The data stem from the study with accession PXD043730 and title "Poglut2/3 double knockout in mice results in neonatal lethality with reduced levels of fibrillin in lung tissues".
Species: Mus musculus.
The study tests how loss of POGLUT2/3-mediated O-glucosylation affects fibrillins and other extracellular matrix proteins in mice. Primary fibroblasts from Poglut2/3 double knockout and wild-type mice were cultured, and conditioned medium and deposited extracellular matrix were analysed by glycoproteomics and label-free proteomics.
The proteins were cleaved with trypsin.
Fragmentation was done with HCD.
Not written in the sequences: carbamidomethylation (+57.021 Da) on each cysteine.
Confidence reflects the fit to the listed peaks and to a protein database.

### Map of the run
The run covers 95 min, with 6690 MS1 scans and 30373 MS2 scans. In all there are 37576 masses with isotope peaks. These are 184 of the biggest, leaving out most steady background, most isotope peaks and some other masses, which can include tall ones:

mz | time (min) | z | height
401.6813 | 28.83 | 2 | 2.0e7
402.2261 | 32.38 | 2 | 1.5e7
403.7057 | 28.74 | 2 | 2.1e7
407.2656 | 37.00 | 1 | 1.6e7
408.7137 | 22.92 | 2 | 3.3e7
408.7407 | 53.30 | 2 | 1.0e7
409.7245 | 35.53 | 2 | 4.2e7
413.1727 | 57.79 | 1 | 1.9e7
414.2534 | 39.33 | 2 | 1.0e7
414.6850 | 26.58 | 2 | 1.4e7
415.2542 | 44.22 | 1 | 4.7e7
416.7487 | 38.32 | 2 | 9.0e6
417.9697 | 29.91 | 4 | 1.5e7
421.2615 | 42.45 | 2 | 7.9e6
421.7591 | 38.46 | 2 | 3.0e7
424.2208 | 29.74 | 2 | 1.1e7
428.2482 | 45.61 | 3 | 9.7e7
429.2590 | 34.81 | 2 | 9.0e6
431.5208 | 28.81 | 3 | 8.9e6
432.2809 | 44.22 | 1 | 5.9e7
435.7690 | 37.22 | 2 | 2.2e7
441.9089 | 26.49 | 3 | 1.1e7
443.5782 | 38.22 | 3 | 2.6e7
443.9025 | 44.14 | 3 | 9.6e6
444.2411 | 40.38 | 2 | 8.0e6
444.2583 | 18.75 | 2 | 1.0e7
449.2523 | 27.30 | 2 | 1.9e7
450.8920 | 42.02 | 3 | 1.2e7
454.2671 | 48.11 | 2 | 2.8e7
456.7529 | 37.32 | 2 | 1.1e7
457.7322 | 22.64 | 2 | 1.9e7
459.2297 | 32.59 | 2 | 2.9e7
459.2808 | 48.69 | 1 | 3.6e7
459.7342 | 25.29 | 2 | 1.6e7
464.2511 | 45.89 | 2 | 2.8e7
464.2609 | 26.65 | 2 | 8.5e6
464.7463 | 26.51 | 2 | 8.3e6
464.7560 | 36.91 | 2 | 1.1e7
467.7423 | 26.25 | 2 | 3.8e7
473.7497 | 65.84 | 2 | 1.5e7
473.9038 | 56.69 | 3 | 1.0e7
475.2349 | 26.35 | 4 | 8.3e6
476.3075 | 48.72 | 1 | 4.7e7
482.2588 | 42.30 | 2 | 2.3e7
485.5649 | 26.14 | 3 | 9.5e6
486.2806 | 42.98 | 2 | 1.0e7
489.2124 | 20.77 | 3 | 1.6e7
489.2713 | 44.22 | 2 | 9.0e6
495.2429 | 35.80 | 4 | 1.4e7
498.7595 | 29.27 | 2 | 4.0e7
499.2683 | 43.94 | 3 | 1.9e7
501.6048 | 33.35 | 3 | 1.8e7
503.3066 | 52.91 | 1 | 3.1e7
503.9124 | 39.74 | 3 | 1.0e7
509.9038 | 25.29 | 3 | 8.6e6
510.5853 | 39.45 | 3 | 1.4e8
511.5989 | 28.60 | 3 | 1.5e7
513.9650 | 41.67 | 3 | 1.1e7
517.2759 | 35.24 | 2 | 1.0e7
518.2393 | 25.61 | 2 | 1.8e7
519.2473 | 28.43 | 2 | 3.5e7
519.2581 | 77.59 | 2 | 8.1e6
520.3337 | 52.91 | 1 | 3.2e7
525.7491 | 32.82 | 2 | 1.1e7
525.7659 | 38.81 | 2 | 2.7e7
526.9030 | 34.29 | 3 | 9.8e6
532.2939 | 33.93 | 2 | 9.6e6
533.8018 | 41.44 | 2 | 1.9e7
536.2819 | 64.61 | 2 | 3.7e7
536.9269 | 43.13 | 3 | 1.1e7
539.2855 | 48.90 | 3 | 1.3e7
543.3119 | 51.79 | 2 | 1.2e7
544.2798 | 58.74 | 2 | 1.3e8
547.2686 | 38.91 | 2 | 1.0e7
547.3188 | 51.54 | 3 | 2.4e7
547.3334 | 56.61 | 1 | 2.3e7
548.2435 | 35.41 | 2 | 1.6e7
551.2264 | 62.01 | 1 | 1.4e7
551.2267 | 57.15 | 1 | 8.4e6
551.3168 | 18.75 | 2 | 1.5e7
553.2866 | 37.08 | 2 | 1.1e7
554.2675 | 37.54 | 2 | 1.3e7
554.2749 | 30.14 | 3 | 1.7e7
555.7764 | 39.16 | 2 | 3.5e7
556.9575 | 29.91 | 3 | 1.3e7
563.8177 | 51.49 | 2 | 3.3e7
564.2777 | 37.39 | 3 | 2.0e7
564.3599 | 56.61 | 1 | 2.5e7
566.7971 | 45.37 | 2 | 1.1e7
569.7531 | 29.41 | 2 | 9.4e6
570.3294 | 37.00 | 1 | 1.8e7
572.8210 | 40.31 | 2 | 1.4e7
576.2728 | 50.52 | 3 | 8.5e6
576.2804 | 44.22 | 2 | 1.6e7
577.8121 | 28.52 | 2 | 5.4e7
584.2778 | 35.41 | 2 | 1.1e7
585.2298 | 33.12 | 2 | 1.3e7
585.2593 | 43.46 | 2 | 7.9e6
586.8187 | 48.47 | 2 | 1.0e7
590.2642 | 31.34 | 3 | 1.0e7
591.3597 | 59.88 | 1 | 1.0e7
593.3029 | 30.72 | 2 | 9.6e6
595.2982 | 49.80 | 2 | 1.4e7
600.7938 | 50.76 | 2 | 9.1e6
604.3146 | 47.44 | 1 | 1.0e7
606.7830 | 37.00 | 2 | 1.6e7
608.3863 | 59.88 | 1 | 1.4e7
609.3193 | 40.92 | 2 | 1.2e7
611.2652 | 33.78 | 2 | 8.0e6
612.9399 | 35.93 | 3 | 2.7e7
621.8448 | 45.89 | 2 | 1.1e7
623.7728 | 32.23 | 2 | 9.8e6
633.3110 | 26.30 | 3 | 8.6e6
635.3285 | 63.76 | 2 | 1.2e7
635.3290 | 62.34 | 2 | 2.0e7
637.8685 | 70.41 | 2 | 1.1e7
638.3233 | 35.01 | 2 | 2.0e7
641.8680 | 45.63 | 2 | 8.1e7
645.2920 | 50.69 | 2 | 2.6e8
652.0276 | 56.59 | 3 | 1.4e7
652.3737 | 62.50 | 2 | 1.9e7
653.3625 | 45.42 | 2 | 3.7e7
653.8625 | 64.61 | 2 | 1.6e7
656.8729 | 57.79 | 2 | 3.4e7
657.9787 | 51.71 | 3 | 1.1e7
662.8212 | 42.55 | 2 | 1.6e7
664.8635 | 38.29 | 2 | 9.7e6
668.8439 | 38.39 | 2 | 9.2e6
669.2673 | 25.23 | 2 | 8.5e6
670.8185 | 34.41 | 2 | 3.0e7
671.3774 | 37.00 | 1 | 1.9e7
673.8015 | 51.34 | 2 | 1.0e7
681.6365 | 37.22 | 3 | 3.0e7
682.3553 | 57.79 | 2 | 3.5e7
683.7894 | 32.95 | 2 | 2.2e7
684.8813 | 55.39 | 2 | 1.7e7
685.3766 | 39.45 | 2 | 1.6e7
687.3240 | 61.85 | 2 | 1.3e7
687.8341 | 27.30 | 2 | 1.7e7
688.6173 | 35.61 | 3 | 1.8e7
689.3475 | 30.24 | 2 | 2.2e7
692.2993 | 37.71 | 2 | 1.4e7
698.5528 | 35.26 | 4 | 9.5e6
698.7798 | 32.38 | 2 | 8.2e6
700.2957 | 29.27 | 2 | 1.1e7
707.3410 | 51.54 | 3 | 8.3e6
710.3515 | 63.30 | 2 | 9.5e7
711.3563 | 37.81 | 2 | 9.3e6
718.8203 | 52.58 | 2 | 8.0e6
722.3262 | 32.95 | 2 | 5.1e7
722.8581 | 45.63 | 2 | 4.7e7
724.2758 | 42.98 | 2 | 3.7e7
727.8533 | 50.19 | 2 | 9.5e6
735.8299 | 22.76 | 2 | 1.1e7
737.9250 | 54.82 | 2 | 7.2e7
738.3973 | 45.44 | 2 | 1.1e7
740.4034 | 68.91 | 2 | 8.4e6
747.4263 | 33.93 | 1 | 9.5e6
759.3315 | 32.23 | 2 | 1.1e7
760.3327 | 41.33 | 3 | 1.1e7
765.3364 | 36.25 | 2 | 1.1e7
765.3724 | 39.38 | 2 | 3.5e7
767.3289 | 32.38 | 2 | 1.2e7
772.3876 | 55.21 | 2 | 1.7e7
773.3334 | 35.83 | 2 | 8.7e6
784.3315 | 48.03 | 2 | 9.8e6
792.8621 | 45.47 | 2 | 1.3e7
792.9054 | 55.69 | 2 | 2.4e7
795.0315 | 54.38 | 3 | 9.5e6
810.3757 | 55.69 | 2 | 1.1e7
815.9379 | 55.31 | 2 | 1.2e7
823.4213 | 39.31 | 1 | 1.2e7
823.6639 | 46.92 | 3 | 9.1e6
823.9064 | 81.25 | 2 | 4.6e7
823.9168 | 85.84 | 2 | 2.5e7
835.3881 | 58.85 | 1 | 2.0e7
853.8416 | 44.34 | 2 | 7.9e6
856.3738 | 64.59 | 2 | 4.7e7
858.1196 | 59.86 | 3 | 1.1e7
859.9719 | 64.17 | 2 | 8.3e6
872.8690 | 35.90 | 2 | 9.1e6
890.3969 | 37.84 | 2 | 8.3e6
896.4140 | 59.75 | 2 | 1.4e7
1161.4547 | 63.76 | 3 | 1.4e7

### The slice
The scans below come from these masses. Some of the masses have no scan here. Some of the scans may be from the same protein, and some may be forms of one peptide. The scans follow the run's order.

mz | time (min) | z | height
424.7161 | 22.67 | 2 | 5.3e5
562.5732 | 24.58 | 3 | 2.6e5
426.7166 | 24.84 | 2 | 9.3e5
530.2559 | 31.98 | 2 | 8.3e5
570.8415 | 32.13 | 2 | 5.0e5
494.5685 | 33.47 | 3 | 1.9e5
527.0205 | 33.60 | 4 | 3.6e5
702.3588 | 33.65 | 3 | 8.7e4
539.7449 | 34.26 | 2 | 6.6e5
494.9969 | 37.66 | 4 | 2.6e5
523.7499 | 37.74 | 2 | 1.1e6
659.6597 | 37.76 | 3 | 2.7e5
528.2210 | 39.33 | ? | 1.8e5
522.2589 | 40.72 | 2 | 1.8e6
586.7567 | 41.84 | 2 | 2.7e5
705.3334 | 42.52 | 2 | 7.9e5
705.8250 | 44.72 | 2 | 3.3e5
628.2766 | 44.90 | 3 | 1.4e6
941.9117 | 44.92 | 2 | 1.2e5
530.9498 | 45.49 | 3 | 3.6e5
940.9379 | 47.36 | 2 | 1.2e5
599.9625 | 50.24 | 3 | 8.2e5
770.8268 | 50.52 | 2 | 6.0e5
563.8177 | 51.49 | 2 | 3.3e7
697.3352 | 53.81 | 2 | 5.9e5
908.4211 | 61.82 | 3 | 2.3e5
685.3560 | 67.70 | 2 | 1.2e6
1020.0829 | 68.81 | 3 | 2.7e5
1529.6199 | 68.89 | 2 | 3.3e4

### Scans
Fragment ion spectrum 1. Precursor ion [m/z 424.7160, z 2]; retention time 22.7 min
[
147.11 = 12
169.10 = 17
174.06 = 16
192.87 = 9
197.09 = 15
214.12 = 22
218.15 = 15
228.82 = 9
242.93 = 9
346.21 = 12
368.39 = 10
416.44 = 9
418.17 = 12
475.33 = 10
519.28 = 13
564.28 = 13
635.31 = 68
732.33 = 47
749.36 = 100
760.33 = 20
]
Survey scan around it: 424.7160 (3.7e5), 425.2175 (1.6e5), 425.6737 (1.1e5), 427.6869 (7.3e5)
Candidate sequences: {"VNAW[+31.9898]QAK": "90%"}
From: Coagulation factor V (F5, O88783)
Annotation:
749.36	y6
635.31	y5
732.33	y6-NH3
214.12	b2
197.09	b2-NH3
218.15	y2
564.28	y4
147.11	y1
346.21	y3

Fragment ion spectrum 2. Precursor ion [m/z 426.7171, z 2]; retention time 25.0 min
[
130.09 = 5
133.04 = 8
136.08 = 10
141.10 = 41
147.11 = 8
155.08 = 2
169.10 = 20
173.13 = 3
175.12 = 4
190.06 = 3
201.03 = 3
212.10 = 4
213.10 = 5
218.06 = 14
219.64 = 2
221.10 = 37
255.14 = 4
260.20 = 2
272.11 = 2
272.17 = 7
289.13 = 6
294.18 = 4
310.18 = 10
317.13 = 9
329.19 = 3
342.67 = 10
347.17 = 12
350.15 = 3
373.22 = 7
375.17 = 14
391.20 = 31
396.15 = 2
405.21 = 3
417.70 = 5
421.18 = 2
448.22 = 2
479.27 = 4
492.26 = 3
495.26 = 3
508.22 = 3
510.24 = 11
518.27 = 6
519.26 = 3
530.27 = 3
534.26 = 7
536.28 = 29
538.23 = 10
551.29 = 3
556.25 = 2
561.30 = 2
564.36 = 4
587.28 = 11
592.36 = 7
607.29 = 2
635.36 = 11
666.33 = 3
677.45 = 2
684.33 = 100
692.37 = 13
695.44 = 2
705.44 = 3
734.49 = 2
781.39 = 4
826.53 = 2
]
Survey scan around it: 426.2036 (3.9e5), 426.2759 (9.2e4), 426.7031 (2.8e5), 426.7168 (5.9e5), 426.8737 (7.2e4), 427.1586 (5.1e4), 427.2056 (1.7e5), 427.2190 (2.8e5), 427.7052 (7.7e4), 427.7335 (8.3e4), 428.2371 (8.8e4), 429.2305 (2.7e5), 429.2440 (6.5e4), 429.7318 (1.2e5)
Candidate sequences: {"APPGGYYK": "99%"}
From: Sushi-repeat-containing protein SRPX (Srpx, Q9R0M3)
Annotation:
684.33	y6
141.10	a2
391.20	y7^2
169.10	b2
375.17	int(PGGY)
587.28	y5
538.23	int(PGGYY)
136.08	imm(Y)
342.67	y6^2
310.18	y2
147.11	y1
130.09	y1-NH3
781.39	y7
212.10	int(PGG)
530.27	y4
155.08	int(PG)

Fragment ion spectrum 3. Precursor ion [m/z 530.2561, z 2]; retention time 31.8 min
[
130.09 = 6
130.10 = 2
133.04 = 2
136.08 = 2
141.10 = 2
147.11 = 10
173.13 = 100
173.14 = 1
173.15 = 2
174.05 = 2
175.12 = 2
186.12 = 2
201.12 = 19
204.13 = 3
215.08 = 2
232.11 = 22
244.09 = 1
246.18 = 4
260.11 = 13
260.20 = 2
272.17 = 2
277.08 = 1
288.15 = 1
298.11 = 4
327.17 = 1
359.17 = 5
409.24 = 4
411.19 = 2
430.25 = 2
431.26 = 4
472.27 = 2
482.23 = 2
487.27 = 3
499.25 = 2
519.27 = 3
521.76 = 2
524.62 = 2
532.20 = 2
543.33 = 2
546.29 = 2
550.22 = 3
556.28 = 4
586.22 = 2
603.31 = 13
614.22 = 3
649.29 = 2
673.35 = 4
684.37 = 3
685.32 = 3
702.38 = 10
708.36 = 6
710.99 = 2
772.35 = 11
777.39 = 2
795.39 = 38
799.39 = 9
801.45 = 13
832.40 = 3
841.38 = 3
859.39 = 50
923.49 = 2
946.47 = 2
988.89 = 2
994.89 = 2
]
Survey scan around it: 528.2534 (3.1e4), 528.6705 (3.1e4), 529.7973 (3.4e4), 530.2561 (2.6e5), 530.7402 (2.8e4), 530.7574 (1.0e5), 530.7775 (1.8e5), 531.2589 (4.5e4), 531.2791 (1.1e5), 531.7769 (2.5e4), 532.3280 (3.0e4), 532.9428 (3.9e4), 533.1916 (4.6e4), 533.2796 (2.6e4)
Candidate sequences: {"SLSSEM[+15.9949]YVK": "99%"}
From: Coagulation factor V (F5, O88783)
Annotation:
173.13	a2
859.39	y7
795.39	y7-CH4SO
201.12	b2
772.35	y6
147.11	y1
130.09	y1-NH3
409.24	y3
556.28	y4
246.18	y2
685.32	y5
841.38	y7-H2O
136.08	imm(Y)
288.15	b3
277.08	int(EM[+15.9949])
Probably co-isolated: CVVVGDGAVGK/2 at m/z 530.78, with y2 204.13, b2 260.11, b3 359.17, y5 431.26, y7 603.31, y8 702.38, y9 801.45

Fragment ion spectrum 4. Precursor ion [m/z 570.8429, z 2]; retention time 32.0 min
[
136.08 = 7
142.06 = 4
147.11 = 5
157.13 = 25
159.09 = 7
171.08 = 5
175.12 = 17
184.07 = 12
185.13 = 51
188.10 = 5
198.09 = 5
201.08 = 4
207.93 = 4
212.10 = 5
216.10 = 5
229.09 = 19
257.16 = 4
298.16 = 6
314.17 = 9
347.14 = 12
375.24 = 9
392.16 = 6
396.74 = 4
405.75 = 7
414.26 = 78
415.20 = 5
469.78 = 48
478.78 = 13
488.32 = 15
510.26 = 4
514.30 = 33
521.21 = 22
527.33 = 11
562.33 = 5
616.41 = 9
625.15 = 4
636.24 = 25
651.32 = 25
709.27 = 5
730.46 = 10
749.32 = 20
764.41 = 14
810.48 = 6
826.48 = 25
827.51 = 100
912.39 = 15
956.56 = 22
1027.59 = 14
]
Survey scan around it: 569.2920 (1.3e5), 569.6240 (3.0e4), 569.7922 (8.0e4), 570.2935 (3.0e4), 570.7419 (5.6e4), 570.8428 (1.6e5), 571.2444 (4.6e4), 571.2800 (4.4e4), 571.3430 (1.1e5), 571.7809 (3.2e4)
Candidate sequences: {"IAEPNKLTVR": "99%"}
From: Sushi-repeat-containing protein SRPX (Srpx, Q9R0M3)
Annotation:
827.51	y7
414.26	y7^2
185.13	b2
469.78	y8-H2O^2
514.30	y9^2
157.13	a2
956.56	y8
175.12	y1
488.32	y4
1027.59	y9
478.78	y8^2
730.46	y6
616.41	y5
375.24	y3
314.17	b3
405.75	y7-NH3^2
810.48	y7-NH3
562.33	parent-NH3^2
212.10	int(PN)

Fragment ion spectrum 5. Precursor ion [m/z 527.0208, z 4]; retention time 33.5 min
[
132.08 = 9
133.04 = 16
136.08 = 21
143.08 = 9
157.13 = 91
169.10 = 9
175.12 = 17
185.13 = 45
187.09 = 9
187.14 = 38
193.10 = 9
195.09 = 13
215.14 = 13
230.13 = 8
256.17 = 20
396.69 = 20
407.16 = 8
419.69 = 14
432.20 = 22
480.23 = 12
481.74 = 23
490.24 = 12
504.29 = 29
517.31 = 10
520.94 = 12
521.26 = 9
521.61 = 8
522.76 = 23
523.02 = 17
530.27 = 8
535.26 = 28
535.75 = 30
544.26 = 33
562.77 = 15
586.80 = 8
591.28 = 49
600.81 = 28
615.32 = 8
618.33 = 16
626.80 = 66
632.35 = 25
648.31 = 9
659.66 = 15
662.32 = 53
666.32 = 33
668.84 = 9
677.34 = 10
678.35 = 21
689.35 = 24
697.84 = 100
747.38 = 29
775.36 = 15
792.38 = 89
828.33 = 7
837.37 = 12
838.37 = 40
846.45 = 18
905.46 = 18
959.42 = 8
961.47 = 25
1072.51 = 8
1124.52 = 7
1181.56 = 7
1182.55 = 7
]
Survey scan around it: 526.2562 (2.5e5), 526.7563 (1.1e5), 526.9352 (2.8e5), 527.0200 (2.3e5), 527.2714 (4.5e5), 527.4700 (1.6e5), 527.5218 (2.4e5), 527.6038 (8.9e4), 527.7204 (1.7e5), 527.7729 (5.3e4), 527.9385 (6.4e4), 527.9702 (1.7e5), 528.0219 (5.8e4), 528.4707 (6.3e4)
Candidate sequences: {"KGYELHGSSQLICQSNKR": "99%"}
From: Sushi-repeat-containing protein SRPX (Srpx, Q9R0M3)
Annotation:
792.38	y6
544.26	b10^2
535.75	b10-NH3^2
504.29	y4
600.81	b11^2
535.26	b10-H2O^2
632.35	y5
689.35	y12^2
522.76	parent-NH3^4
136.08	imm(Y)
396.69	y6^2
905.46	y7
175.12	y1
523.02	parent-NH3^4 13C
133.04	imm(C(cam))
659.66	y17^3
775.36	y6-NH3
480.23	b9^2
169.10	b2-NH3
615.32	y5-NH3

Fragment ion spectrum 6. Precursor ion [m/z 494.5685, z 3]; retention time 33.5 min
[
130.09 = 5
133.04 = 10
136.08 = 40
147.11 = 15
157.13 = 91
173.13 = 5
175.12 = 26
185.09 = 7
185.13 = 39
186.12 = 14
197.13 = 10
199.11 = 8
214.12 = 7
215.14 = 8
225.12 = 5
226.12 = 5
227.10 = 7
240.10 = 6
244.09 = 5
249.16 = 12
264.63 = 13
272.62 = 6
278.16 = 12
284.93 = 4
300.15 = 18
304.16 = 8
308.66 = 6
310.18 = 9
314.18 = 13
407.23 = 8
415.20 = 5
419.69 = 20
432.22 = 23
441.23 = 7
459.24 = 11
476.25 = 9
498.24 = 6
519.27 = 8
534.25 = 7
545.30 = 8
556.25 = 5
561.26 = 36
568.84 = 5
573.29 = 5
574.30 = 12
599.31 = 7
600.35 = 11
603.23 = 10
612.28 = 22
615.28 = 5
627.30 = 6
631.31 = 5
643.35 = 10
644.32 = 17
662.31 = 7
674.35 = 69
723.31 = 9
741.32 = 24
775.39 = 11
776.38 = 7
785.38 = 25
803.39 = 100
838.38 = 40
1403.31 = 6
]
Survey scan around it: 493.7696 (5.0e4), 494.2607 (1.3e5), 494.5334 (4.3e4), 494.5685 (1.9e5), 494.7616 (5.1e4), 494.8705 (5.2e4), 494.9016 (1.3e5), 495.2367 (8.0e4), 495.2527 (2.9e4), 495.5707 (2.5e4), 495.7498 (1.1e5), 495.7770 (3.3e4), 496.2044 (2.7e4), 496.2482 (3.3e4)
Candidate sequences: {"CGKLNAPENGYMK": "99%"}
From: Sushi-repeat-containing protein SRPX (Srpx, Q9R0M3)
Annotation:
136.08	imm(Y)
838.38	y7
741.32	y6
612.28	y5
419.69	y7^2
644.32	b6
147.11	y1
278.16	y2
459.24	b4
133.04	a1
723.31	y6-H2O
441.23	b4-H2O
627.30	b6-NH3
498.24	y4
573.29	b5
556.25	b5-NH3
130.09	y1-NH3

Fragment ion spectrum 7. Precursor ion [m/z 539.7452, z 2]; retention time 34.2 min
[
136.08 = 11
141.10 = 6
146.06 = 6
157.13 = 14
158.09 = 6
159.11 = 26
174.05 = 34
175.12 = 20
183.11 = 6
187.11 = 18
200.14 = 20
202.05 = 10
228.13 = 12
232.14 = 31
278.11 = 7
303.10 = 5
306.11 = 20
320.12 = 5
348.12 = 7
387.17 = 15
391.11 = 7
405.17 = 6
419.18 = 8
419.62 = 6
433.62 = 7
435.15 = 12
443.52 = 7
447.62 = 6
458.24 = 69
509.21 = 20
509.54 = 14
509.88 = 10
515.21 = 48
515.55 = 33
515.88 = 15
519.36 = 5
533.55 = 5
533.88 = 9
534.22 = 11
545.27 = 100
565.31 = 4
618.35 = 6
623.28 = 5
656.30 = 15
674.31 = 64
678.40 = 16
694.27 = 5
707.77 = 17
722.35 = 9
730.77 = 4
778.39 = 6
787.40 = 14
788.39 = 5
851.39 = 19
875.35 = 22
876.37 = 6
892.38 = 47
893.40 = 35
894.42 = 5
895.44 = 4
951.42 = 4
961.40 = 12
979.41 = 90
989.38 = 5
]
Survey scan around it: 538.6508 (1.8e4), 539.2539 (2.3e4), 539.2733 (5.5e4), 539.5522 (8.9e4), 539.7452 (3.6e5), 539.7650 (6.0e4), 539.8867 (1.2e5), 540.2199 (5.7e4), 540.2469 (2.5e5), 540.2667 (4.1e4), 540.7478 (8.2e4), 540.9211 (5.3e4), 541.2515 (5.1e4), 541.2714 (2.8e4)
Candidate sequences: {"VSW[+31.9898]ESPEGR": "90%"}
From: Sushi-repeat-containing protein SRPX (Srpx, Q9R0M3)
Annotation:
545.27	y5
979.41	y8
458.24	y4
674.31	y6
892.38	y7
232.14	y2
159.11	a2
875.35	y7-NH3
175.12	y1
306.11	int(SW[+31.9898])
187.11	b2
656.30	y6-H2O
387.17	b3-H2O
961.40	y8-H2O
435.15	int(SW[+31.9898]E)
534.22	b4
278.11	int(SW[+31.9898]-CO)
348.12	int(W[+31.9898]E)
158.09	y1-NH3
405.17	b3
320.12	int(W[+31.9898]E-CO)

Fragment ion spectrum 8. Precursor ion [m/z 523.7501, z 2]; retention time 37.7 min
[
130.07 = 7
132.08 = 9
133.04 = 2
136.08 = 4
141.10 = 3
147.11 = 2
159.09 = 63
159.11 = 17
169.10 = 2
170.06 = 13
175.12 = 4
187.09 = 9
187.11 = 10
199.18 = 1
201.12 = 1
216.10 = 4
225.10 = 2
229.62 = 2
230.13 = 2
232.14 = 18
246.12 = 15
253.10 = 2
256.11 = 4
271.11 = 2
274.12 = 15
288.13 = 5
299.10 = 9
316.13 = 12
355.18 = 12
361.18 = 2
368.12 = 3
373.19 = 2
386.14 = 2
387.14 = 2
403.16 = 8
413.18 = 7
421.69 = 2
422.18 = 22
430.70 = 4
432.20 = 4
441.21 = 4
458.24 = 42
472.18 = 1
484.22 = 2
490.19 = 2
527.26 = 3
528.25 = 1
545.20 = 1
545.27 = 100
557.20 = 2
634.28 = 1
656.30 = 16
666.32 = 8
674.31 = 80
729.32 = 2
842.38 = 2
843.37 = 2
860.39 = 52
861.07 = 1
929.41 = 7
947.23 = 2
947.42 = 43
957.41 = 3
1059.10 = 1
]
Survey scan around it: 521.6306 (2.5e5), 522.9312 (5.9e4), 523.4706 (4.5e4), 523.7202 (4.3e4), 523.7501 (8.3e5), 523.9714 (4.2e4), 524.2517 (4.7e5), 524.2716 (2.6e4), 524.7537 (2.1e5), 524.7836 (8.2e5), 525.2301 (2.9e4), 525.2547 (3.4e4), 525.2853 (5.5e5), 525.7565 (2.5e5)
Relative to scan 7, the neutral mass is about 31.99 Da lighter. Recurring here: that scan's b2, y1, y2, y4, y5 and y6. Moved by the same mass: that scan's b3 to 373.19, y7 to 860.39, y8 to 947.42.
Candidate sequences: {"VSWESPEGR": "99%"}
From: Sushi-repeat-containing protein SRPX (Srpx, Q9R0M3)
Annotation:
545.27	y5
674.31	y6
159.09	imm(W)
860.39	y7
947.42	y8
458.24	y4
422.18	y7-NH3^2
232.14	y2
159.11	a2
656.30	y6-H2O
274.12	int(SW)
246.12	int(SW-CO)
316.13	int(WE)
355.18	b3-H2O
187.11	b2
403.16	int(SWE)
929.41	y8-H2O
288.13	int(WE-CO)
256.11	int(SW-H2O)
175.12	y1
441.21	y4-NH3
430.70	y7^2
527.26	y5-H2O
361.18	y3
169.10	b2-H2O
490.19	int(SWES)
373.19	b3
842.38	y7-H2O
484.22	b4-H2O
229.62	y4^2
421.69	y7-H2O^2
843.37	y7-NH3
528.25	y5-NH3

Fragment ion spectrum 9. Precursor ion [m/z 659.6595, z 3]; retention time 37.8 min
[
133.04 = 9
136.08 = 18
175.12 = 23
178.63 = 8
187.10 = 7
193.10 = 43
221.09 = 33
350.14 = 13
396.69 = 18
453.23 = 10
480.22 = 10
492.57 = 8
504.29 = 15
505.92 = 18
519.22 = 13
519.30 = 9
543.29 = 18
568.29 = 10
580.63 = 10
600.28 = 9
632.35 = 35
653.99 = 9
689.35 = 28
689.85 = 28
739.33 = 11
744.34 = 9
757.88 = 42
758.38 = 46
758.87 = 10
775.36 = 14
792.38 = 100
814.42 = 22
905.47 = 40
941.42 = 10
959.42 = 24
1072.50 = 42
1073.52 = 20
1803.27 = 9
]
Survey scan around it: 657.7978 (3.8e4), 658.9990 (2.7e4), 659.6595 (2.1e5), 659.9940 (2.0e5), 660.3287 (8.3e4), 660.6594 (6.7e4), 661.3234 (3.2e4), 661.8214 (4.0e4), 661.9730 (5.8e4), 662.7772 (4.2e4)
Compared with scan 5, the neutral mass is about 128.10 Da lighter. Shared peaks include that scan's y1, y4, y5, y6, y6^2, y7 and y12^2. Shifted by that mass, divided by the ion's charge: that scan's b10^2 to 480.22 (b9^2 here).
Candidate sequences: {"GYELHGSSQLICQSNKR": "99%"}
From: Sushi-repeat-containing protein SRPX (Srpx, Q9R0M3)
Annotation:
792.38	y6
758.38	y13^2 13C
193.10	a2
1072.50	b10
757.88	y13^2
905.47	y7
632.35	y5
221.09	b2
689.85	y12^2 13C
689.35	y12^2
959.42	b9
175.12	y1
814.42	y14^2
136.08	imm(Y)
396.69	y6^2
504.29	y4
775.36	y6-NH3
350.14	b3
941.42	b9-H2O
453.23	y7^2
480.22	b9^2
653.99	parent-NH3^3
133.04	imm(C(cam))
600.28	b5
744.34	b7

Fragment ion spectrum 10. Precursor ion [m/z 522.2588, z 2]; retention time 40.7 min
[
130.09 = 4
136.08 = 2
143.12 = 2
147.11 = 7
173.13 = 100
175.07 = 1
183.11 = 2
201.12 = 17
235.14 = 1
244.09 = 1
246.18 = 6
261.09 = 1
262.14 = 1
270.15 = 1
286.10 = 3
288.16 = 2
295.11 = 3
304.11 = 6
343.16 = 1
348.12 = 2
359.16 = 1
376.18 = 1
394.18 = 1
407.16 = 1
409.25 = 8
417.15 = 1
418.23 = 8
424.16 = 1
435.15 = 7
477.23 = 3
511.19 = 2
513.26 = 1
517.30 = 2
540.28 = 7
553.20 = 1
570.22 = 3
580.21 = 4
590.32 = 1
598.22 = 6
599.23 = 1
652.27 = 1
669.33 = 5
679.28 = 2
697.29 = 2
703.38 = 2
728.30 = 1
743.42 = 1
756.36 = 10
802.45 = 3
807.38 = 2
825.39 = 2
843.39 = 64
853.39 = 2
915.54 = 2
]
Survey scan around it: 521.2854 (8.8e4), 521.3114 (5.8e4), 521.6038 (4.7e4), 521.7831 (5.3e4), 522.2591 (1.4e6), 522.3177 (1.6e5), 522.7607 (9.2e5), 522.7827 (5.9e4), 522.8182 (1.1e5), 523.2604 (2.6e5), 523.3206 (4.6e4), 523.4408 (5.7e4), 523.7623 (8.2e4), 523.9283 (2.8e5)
Compared with scan 3, the neutral mass is about 15.99 Da lighter. The peaks in common include scan 3's b2, b3, y1, y2 and y3. Shifted by that mass: scan 3's y4 to 540.28, y5 to 669.33, y6 to 756.36, y7 to 843.39.
Candidate sequences: {"SLSSEMYVK": "99%"}
From: Coagulation factor V (F5, O88783)
Annotation:
173.13	a2
843.39	y7
201.12	b2
756.36	y6
409.25	y3
540.28	y4
147.11	y1
435.15	int(SSEM)
246.18	y2
304.11	int(SSE)
669.33	y5
130.09	y1-NH3
286.10	int(SSE-H2O)
295.11	int(MY)
511.19	int(SEMY)
825.39	y7-H2O
136.08	imm(Y)
348.12	int(SEM)
288.16	b3
183.11	b2-H2O
261.09	int(EM)
513.26	parent-H2O^2
175.07	int(SS)
424.16	int(EMY)
270.15	b3-H2O
394.18	int(MYV)

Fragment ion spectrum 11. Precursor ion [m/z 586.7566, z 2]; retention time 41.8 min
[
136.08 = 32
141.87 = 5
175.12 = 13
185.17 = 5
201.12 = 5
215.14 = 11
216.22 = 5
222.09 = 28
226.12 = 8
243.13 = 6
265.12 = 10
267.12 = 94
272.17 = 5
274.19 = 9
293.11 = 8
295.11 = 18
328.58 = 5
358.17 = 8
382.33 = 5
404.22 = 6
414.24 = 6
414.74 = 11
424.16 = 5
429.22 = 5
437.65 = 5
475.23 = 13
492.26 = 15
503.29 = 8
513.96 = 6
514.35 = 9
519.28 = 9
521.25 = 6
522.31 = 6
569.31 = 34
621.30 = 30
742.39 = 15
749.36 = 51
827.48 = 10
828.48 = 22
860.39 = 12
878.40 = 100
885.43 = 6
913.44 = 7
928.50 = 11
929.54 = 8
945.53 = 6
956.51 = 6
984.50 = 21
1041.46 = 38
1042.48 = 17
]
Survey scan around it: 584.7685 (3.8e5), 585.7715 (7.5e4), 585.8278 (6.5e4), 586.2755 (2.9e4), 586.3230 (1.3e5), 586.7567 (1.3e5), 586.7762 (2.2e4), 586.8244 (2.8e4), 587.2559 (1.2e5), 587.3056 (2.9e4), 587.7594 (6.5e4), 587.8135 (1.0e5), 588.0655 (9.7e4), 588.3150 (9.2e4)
Candidate sequences: {"MYEQEW[+31.9898]VR": "90%"}
From: Coagulation factor V (F5, O88783)
Annotation:
878.40	y6
267.12	a2
749.36	y5
1041.46	y7
136.08	imm(Y)
621.30	y4
295.11	b2
492.26	y3
175.12	y1
475.23	y3-NH3
860.39	y6-H2O
265.12	int(YE-CO)
274.19	y2
293.11	int(YE)
424.16	b3

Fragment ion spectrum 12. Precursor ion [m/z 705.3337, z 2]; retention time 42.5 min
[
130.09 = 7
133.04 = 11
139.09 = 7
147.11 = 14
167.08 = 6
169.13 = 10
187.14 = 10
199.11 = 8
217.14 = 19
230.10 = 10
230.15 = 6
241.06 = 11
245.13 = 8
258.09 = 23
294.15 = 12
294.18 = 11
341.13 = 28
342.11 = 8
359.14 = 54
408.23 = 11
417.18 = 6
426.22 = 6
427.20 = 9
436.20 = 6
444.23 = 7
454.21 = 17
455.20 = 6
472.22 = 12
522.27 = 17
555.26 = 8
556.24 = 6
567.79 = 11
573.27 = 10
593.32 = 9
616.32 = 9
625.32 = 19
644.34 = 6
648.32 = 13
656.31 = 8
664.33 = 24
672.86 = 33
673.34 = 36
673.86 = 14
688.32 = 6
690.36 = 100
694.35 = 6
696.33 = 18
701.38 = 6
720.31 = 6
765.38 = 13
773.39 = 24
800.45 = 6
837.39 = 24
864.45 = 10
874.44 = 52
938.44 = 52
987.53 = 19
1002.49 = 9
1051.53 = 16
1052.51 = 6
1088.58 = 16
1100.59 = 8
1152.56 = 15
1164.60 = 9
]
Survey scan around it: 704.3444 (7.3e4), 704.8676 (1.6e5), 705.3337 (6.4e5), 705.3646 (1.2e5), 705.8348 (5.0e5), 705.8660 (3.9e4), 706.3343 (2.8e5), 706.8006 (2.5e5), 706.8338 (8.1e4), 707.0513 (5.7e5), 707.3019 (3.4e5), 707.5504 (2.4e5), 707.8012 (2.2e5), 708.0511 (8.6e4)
Candidate sequences: {"CPTLTM[+15.9949]PANGGFK": "99%"}
From: Sushi-repeat-containing protein SRPX (Srpx, Q9R0M3)
Annotation:
690.36	y7
359.14	b3
874.44	y9-CH4SO
938.44	y9
341.13	b3-H2O
773.39	y8-CH4SO
837.39	y8
258.09	b2
625.32	y12^2
987.53	y10-CH4SO
696.33	parent-H2O^2
454.21	b4-H2O
522.27	y5
1051.53	y10
1088.58	y11-CH4SO
1152.56	y11
147.11	y1
472.22	b4
567.79	y11-H2O^2
408.23	y4
294.18	y2
133.04	a1
230.10	a2
573.27	b5
593.32	y12-CH4SO^2
555.26	b5-H2O
199.11	int(PT)
130.09	y1-NH3
444.23	a4
720.31	b6
Probably co-isolated: IMGDKVASEALM[+15.9949]K/2 at m/z 704.87, with b2 245.13, y2 294.15, b4 417.18, b6 644.34, y6 694.35, y7 765.38, y8 864.45, y11 1164.60

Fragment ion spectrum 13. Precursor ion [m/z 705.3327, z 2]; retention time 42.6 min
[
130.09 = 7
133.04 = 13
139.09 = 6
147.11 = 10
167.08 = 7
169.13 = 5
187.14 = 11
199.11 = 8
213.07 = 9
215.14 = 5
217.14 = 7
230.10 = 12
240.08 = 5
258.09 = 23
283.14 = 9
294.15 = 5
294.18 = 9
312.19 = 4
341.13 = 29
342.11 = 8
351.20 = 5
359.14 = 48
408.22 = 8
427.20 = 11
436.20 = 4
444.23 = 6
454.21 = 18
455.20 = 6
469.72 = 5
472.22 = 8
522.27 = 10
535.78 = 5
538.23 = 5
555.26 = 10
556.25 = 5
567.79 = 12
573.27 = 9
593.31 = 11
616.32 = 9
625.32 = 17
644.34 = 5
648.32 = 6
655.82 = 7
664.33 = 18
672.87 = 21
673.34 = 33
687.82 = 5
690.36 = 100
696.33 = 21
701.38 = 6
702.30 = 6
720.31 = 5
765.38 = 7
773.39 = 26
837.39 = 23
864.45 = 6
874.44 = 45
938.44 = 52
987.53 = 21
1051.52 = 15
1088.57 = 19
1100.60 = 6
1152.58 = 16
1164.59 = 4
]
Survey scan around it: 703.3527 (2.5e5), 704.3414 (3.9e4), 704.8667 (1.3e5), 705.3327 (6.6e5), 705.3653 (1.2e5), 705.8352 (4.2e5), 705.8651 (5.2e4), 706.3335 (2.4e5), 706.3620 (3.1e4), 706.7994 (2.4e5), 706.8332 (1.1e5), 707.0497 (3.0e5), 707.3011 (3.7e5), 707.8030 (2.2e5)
The same precursor as scan 12 and at about the same time. Shared peaks include scan 12's y4, y5, y7, y8, y9, y10, y11 and y12^2.
Candidate sequences: {"CPTLTM[+15.9949]PANGGFK": "99%"}
From: Sushi-repeat-containing protein SRPX (Srpx, Q9R0M3)
Annotation:
690.36	y7
938.44	y9
359.14	b3
874.44	y9-CH4SO
673.34	y7-NH3
341.13	b3-H2O
773.39	y8-CH4SO
837.39	y8
258.09	b2
696.33	parent-H2O^2
987.53	y10-CH4SO
1088.57	y11-CH4SO
454.21	b4-H2O
625.32	y12^2
1152.58	y11
1051.52	y10
133.04	a1
230.10	a2
567.79	y11-H2O^2
593.31	y6
187.14	int(TL-CO)
522.27	y5
147.11	y1
555.26	b5-H2O
616.32	y12-H2O^2
294.18	y2
283.14	int(PAN)
573.27	b5
472.22	b4
199.11	int(PT)
408.22	y4
130.09	y1-NH3
444.23	a4
702.30	b6-H2O
720.31	b6
469.72	y9^2
240.08	b2-H2O
351.20	y3
215.14	int(TL)
312.19	int(PTL)

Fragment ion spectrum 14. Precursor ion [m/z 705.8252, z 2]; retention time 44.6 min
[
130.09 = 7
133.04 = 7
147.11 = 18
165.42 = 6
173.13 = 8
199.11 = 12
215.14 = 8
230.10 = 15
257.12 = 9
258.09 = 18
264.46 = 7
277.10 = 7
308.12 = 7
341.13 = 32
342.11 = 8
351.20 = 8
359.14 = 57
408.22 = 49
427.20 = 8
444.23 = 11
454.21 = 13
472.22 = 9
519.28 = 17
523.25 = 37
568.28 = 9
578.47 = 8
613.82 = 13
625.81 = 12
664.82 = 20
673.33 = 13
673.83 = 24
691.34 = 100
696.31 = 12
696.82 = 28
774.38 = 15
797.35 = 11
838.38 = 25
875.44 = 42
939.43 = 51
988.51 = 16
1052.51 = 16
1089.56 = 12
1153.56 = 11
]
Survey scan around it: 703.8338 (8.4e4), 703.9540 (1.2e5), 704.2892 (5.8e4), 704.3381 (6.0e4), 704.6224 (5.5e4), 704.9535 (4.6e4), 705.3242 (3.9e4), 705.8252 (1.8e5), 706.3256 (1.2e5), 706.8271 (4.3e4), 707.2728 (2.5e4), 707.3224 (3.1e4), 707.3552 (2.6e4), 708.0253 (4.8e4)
Against scan 12, the neutral mass is about 0.98 Da heavier. The peaks in common include scan 12's b2, b3, b4, y1 and y4. Moved by the same mass: scan 12's y5 to 523.25, y7 to 691.34, y8 to 838.38, y9 to 939.43, y10 to 1052.51.
Candidate sequences: {"CPTLTM[+15.9949]PAN[+0.9840]GGFK": "99%"}
From: Sushi-repeat-containing protein SRPX (Srpx, Q9R0M3)
Annotation:
691.34	y7
359.14	b3
939.43	y9
408.22	y4
523.25	y5
341.13	b3-H2O
696.82	parent-H2O^2
838.38	y8
673.83	parent-CH4SO^2
258.09	b2
147.11	y1
988.51	y10-CH4SO
1052.51	y10
774.38	y8-CH4SO
230.10	a2
454.21	b4-H2O
625.81	y12^2
199.11	int(PT)
1089.56	y11-CH4SO
1153.56	y11
444.23	a4
568.28	y11-H2O^2
472.22	b4
351.20	y3
215.14	int(TL)
133.04	a1
130.09	y1-NH3

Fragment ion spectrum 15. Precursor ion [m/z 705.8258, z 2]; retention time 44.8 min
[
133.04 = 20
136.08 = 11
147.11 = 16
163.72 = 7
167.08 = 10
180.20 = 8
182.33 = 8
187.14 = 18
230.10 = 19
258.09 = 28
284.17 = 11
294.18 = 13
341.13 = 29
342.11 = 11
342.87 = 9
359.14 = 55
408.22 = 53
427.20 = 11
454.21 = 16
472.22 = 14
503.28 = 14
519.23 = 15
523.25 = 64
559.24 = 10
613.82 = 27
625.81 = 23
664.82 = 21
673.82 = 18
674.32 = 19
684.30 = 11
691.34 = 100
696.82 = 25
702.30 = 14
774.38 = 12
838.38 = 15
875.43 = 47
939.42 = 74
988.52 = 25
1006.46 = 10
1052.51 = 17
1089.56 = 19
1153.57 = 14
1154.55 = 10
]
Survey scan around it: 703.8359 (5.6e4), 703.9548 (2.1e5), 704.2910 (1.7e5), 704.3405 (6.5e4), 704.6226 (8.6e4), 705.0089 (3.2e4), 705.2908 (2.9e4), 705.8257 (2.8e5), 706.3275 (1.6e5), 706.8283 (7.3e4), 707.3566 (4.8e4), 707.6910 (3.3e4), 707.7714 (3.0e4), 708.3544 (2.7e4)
Same precursor as scan 14 and at about the same time. The peaks in common include that scan's y4, y5, y7, y8, y9, y10, y11 and y12^2.
Candidate sequences: {"CPTLTM[+15.9949]PAN[+0.9840]GGFK": "99%"}
From: Sushi-repeat-containing protein SRPX (Srpx, Q9R0M3)
Annotation:
691.34	y7
939.42	y9
523.25	y5
359.14	b3
408.22	y4
875.43	y9-CH4SO
341.13	b3-H2O
258.09	b2
696.82	parent-H2O^2
988.52	y10-CH4SO
625.81	y12^2
133.04	a1
674.32	y7-NH3
230.10	a2
1089.56	y11-CH4SO
673.82	parent-CH4SO^2
1052.51	y10
147.11	y1
454.21	b4-H2O
838.38	y8
1153.57	y11
472.22	b4
702.30	b6-H2O
294.18	y2
774.38	y8-CH4SO

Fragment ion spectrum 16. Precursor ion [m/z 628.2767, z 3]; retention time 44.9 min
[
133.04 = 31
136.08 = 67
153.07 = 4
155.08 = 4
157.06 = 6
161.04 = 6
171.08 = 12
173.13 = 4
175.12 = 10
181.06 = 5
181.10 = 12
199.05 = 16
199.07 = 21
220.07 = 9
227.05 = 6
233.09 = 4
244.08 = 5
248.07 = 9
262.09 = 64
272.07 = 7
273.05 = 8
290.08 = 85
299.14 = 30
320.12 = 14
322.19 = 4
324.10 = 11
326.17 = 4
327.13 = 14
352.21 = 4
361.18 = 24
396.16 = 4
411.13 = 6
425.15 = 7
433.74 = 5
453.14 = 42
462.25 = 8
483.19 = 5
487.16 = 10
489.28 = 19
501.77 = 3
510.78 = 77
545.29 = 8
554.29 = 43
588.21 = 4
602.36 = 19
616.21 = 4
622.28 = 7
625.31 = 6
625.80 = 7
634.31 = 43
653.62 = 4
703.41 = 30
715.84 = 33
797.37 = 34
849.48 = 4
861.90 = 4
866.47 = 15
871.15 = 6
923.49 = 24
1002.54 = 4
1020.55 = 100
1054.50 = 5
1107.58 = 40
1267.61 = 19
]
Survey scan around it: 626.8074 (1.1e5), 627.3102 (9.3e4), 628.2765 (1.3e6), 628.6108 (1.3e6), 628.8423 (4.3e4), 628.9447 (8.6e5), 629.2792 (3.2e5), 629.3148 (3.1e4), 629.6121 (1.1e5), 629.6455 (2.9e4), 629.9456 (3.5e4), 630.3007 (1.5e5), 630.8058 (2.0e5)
Candidate sequences: {"CEYYCSPGYTLKGER": "99%"}
From: Sushi-repeat-containing protein SRPX (Srpx, Q9R0M3)
Annotation:
1020.55	y9
290.08	b2
510.78	y9^2
136.08	imm(Y)
262.09	a2
634.31	y11^2
554.29	y10^2
453.14	b3
1107.58	y10
797.37	y13^2
715.84	y12^2
133.04	a1
299.14	int(YY-CO)
703.41	y6
361.18	y3
923.49	y8
489.28	y4
1267.61	y11
602.36	y5
866.47	y7
327.13	int(YY)
181.10	y3^2
324.10	int(YC)
175.12	y1
487.16	int(YYC)
248.07	int(CS)
220.07	int(CS-CO)
545.29	y10-H2O^2
462.25	y8^2
625.80	y11-NH3^2
622.28	parent-H2O^3
272.07	b2-H2O
425.15	a3
411.13	int(YCS)
625.31	y11-H2O^2
433.74	y7^2
861.90	y14^2
588.21	a4
616.21	b4
352.21	y6^2
1002.54	y9-H2O
155.08	int(PG)
501.77	y9-H2O^2

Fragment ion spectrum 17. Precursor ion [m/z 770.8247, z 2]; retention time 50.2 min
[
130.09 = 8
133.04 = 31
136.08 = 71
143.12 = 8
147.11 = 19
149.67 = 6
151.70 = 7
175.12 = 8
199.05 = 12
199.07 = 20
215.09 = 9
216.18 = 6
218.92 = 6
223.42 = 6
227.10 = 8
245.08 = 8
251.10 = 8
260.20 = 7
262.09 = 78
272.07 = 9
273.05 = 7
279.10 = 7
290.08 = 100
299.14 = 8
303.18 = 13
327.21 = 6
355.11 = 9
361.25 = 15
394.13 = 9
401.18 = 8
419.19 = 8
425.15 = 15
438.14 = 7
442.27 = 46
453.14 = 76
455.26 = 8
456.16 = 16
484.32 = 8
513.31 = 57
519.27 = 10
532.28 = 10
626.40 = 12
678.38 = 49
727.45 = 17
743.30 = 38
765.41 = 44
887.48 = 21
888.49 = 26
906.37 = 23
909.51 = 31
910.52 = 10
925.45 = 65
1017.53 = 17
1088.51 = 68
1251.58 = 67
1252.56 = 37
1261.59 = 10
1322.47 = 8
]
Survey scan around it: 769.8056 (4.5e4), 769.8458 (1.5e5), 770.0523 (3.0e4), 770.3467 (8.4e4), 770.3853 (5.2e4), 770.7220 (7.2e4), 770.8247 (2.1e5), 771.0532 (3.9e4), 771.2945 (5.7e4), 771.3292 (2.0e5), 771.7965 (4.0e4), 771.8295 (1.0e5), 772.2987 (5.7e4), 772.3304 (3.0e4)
Compared with scan 16, the neutral mass is about 342.17 Da lighter. The peaks in common include scan 16's b2 and b3. Moved by the same mass: scan 16's y5 to 260.20 (y2 here), y9 to 678.38 (y6 here), y10 to 765.41 (y7 here), y11 to 925.45 (y8 here).
Candidate sequences: {"CEYYCSPGYTLK": "99%"}
From: Sushi-repeat-containing protein SRPX (Srpx, Q9R0M3)
Annotation:
290.08	b2
262.09	a2
453.14	b3
136.08	imm(Y)
1088.51	y9
1251.58	y10
925.45	y8
678.38	y6
765.41	y7
133.04	a1
147.11	y1
425.15	a3
361.25	y3
532.28	int(PGYTL)
272.07	b2-H2O
419.19	int(PGYT)
130.09	y1-NH3
260.20	y2
Probably co-isolated: YDDEECTLPIAGR/2 at m/z 769.85, with y1 175.12, b2 279.10, y3 303.18, b3 394.13, y5 513.31, y6 626.40, y7 727.45, y8 887.48

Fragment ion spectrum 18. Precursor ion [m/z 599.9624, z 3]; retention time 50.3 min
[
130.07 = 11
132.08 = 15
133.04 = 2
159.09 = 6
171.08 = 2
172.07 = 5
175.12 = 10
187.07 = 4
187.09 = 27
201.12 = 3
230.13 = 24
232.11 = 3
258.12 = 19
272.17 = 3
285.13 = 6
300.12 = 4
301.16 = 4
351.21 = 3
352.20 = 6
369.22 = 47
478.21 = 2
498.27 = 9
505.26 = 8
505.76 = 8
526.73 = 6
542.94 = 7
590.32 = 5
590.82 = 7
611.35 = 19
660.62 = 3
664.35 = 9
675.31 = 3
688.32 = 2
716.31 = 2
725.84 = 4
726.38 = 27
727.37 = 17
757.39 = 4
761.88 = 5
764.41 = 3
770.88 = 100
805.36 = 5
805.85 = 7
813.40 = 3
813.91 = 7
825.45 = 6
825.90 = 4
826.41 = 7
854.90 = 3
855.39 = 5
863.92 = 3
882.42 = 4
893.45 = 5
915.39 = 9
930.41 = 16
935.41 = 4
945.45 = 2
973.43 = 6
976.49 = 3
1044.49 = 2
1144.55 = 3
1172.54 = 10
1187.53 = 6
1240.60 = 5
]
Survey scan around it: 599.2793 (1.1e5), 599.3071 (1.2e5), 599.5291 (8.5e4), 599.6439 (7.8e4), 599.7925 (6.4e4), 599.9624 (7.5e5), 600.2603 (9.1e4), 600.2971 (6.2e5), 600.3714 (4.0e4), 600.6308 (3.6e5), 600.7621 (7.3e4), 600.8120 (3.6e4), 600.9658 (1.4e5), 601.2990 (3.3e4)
Candidate sequences: {"AWSGRPASCVDLEPPR": "99%"}
From: Sushi-repeat-containing protein SRPX (Srpx, Q9R0M3)
Annotation:
770.88	y14^2
369.22	y3
726.38	b7
230.13	a2
611.35	y5
258.12	b2
727.37	y13^2
175.12	y1
498.27	y4
352.20	y3-NH3
159.09	imm(W)
1187.53	b11
825.45	y7
973.43	b9
761.88	y14-H2O^2
1240.60	y11
301.16	int(SGR)
813.40	b8
863.92	y15^2
272.17	y2
351.21	y3-H2O
478.21	b9-H2O^2
133.04	imm(C(cam))

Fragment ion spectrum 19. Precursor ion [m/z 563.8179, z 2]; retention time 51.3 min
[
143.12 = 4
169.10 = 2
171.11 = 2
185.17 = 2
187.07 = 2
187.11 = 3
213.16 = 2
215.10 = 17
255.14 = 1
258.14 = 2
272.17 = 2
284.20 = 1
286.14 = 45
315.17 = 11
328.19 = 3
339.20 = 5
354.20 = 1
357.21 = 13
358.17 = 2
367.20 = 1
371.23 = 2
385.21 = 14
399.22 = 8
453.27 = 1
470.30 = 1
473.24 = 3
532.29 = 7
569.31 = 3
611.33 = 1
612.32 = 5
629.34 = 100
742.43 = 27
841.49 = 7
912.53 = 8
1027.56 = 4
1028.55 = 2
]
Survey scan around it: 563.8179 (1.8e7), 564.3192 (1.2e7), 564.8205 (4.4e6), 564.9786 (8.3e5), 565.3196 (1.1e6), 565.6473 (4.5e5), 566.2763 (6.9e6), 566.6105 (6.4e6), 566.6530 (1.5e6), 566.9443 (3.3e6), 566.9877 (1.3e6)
Candidate sequences: no reliable match

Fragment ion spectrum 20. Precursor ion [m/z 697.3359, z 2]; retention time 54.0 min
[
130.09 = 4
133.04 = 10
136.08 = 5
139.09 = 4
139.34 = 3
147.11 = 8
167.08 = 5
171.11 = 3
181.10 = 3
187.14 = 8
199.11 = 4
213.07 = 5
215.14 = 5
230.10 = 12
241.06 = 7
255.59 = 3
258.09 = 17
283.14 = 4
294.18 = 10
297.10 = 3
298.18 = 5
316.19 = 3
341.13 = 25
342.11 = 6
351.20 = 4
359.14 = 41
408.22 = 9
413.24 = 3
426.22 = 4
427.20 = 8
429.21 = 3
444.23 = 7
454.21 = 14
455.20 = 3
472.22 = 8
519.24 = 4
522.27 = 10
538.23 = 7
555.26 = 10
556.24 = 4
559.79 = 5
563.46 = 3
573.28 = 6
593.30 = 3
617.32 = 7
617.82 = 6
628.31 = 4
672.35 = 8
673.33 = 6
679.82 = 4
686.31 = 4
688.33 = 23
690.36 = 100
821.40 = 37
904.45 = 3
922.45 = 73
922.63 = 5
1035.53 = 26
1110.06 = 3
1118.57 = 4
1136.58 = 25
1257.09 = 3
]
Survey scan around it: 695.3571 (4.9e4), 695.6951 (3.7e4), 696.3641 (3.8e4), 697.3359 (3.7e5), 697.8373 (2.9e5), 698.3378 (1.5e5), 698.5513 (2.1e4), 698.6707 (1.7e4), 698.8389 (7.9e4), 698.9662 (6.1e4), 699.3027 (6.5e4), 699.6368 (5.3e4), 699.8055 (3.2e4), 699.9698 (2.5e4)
Relative to scan 13, the neutral mass is about 15.99 Da lighter. The peaks in common include scan 13's b5, y1, y2, y3, y4, y5, y6 and y7. Shifted by that mass, divided by the ion's charge: scan 13's y8 to 821.40, y9 to 922.45, y10 to 1035.53, y11 to 1136.58, y12^2 to 617.32.
Candidate sequences: {"CPTLTMPANGGFK": "99%"}
From: Sushi-repeat-containing protein SRPX (Srpx, Q9R0M3)
Annotation:
690.36	y7
922.45	y9
359.14	b3
821.40	y8
1035.53	y10
341.13	b3-H2O
1136.58	y11
688.33	parent-H2O^2
258.09	b2
454.21	b4-H2O
230.10	a2
133.04	a1
294.18	y2
522.27	y5
555.26	b5-H2O
408.22	y4
147.11	y1
187.14	int(TL-CO)
472.22	b4
444.23	a4
617.32	y12^2
673.33	y7-NH3
573.28	b5
215.14	int(TL)
298.18	int(TLT-H2O)
559.79	y11-H2O^2
686.31	b6-H2O
199.11	int(PT)
351.20	y3
283.14	int(PAN)
130.09	y1-NH3
1118.57	y11-H2O
171.11	int(PT-CO)
904.45	y9-H2O
181.10	int(PT-H2O)
316.19	int(TLT)
413.24	int(PTLT)
593.30	y6

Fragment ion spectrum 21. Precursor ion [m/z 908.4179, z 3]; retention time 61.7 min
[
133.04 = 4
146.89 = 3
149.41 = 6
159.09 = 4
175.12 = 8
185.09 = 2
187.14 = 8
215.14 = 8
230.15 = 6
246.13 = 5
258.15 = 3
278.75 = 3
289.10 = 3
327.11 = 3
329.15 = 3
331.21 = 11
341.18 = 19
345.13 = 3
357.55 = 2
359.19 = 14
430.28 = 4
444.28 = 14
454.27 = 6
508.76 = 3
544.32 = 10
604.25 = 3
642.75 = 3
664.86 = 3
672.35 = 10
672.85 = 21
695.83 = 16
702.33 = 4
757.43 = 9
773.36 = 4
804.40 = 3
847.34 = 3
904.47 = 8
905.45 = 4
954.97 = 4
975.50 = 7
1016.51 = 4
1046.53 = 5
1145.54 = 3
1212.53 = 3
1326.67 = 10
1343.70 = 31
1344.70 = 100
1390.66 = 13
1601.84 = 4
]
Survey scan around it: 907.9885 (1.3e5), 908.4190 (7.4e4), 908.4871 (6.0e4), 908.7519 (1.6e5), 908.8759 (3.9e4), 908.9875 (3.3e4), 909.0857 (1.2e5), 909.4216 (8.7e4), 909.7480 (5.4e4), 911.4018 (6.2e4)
Candidate sequences: {"VCQSNLAWSGTEPSCAAM[+15.9949]NVNVGVR": "90%"}
From: Sushi-repeat-containing protein SRPX (Srpx, Q9R0M3)
Annotation:
695.83	y13^2
1390.66	y13
331.21	y3
544.32	y5
1326.67	y13-CH4SO
757.43	y7
175.12	y1
904.47	y8
975.50	y9
1046.53	y10
133.04	imm(C(cam))
773.36	b7
159.09	imm(W)
430.28	y4
702.33	b6
345.13	int(PSC)
327.11	int(PSC-H2O)

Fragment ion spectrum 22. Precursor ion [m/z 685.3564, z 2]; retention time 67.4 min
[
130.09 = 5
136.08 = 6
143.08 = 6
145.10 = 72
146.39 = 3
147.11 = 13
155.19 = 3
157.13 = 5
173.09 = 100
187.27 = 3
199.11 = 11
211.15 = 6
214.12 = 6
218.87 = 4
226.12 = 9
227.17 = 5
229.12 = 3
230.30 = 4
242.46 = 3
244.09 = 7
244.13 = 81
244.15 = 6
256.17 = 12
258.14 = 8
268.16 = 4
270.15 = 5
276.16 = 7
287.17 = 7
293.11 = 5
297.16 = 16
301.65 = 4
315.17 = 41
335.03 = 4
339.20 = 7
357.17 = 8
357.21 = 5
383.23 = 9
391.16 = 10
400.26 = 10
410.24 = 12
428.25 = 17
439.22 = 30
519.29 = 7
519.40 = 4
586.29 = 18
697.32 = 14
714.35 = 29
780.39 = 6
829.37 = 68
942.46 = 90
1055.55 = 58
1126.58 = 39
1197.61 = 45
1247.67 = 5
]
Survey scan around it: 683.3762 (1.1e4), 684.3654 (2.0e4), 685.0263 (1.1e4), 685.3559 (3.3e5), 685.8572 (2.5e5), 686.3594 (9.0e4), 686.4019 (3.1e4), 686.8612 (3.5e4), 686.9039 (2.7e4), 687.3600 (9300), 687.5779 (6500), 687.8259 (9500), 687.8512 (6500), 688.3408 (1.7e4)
Candidate sequences: {"TAAALLDQFYEK": "99%"}
From: Sushi-repeat-containing protein SRPX (Srpx, Q9R0M3)
Annotation:
173.09	b2
942.46	y7
244.13	b3
145.10	a2
829.37	y6
1055.55	y8
1197.61	y10
315.17	b4
1126.58	y9
439.22	y3
714.35	y5
586.29	y4
428.25	b5
297.16	b4-H2O
697.32	y5-NH3
147.11	y1
256.17	int(AAL)
410.24	b5-H2O
400.26	a5
391.16	int(DQF)
226.12	b3-H2O
258.14	y2-H2O
357.17	int(LDQ)
287.17	a4
244.09	int(DQ)
276.16	y2
214.12	int(AAA)
136.08	imm(Y)
143.08	int(AA)
130.09	y1-NH3
227.17	int(LL)
293.11	int(YE)

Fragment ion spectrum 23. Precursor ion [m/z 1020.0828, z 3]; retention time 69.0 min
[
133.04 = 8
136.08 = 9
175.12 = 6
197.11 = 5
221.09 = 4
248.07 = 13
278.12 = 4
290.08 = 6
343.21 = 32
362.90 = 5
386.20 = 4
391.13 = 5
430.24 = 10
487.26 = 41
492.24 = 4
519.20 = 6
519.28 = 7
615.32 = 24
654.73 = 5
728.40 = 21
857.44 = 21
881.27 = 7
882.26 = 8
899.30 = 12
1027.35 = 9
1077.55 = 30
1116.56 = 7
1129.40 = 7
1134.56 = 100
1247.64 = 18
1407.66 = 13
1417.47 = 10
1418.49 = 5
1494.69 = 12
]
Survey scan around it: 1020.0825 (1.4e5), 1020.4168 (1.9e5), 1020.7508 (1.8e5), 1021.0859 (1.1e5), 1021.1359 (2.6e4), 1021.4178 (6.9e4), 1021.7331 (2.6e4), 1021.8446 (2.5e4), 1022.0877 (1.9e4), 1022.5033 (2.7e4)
Candidate sequences: {"CSSDGDNYGATCEFSCIGGYELQGSPAR": "99%"}
From: Sushi-repeat-containing protein SRPX (Srpx, Q9R0M3)
Annotation:
1134.56	y11
487.26	y5
343.21	y3
1077.55	y10
615.32	y6
857.44	y8
728.40	y7
1247.64	y12
248.07	b2
1407.66	y13
899.30	b8
1494.69	y14
1417.47	b13
430.24	y4
136.08	imm(Y)
1027.35	b10
133.04	a1
882.26	b8-NH3
881.27	b8-H2O
1116.56	y11-H2O
175.12	y1
290.08	int(CE)
391.13	int(TCE)
386.20	int(LQGS)
278.12	int(NY)
221.09	int(YG)

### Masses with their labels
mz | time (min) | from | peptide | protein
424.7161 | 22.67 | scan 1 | VNAW[+31.9898]QAK | F5
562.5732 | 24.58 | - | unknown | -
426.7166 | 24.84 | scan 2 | APPGGYYK | Srpx
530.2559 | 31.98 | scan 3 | SLSSEM[+15.9949]YVK | F5
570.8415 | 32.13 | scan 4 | IAEPNKLTVR | Srpx
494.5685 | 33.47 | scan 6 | CGKLNAPENGYMK | Srpx
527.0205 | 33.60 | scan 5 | KGYELHGSSQLICQSNKR | Srpx
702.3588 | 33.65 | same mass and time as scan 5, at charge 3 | KGYELHGSSQLICQSNKR | Srpx
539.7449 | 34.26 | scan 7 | VSW[+31.9898]ESPEGR | Srpx
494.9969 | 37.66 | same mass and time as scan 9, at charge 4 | GYELHGSSQLICQSNKR | Srpx
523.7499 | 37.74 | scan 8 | VSWESPEGR | Srpx
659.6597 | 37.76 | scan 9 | GYELHGSSQLICQSNKR | Srpx
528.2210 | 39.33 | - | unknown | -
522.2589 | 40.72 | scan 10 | SLSSEMYVK | F5
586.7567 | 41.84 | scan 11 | MYEQEW[+31.9898]VR | F5
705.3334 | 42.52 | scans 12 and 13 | CPTLTM[+15.9949]PANGGFK | Srpx
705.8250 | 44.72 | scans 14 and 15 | CPTLTM[+15.9949]PAN[+0.9840]GGFK | Srpx
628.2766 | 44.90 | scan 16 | CEYYCSPGYTLKGER | Srpx
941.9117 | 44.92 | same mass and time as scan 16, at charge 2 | CEYYCSPGYTLKGER | Srpx
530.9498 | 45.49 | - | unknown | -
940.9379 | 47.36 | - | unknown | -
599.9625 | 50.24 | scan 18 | AWSGRPASCVDLEPPR | Srpx
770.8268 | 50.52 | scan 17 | CEYYCSPGYTLK | Srpx
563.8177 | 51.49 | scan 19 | unknown | -
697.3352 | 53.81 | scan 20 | CPTLTMPANGGFK | Srpx
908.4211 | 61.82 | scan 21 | VCQSNLAWSGTEPSCAAM[+15.9949]NVNVGVR | Srpx
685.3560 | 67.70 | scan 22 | TAAALLDQFYEK | Srpx
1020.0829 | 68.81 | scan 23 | CSSDGDNYGATCEFSCIGGYELQGSPAR | Srpx
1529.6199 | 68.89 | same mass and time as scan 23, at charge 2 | CSSDGDNYGATCEFSCIGGYELQGSPAR | Srpx

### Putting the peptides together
- Scans 1, 3, 10 and 11: 3 peptides of Coagulation factor V (F5, O88783). These scans cover residues 1779-1786, 2068-2074 and 2102-2110 of its 2183 residues.
- Scans 2, 4, 5, 6, 7, 8, 9, 12, 13, 14, 15, 16, 17, 18, 20, 21, 22 and 23: 13 peptides of Sushi-repeat-containing protein SRPX (Srpx, Q9R0M3). These scans cover residues 71-78, 91-108, 120-132, 143-157, 166-181, 191-209 and 262-339 of its 464 residues.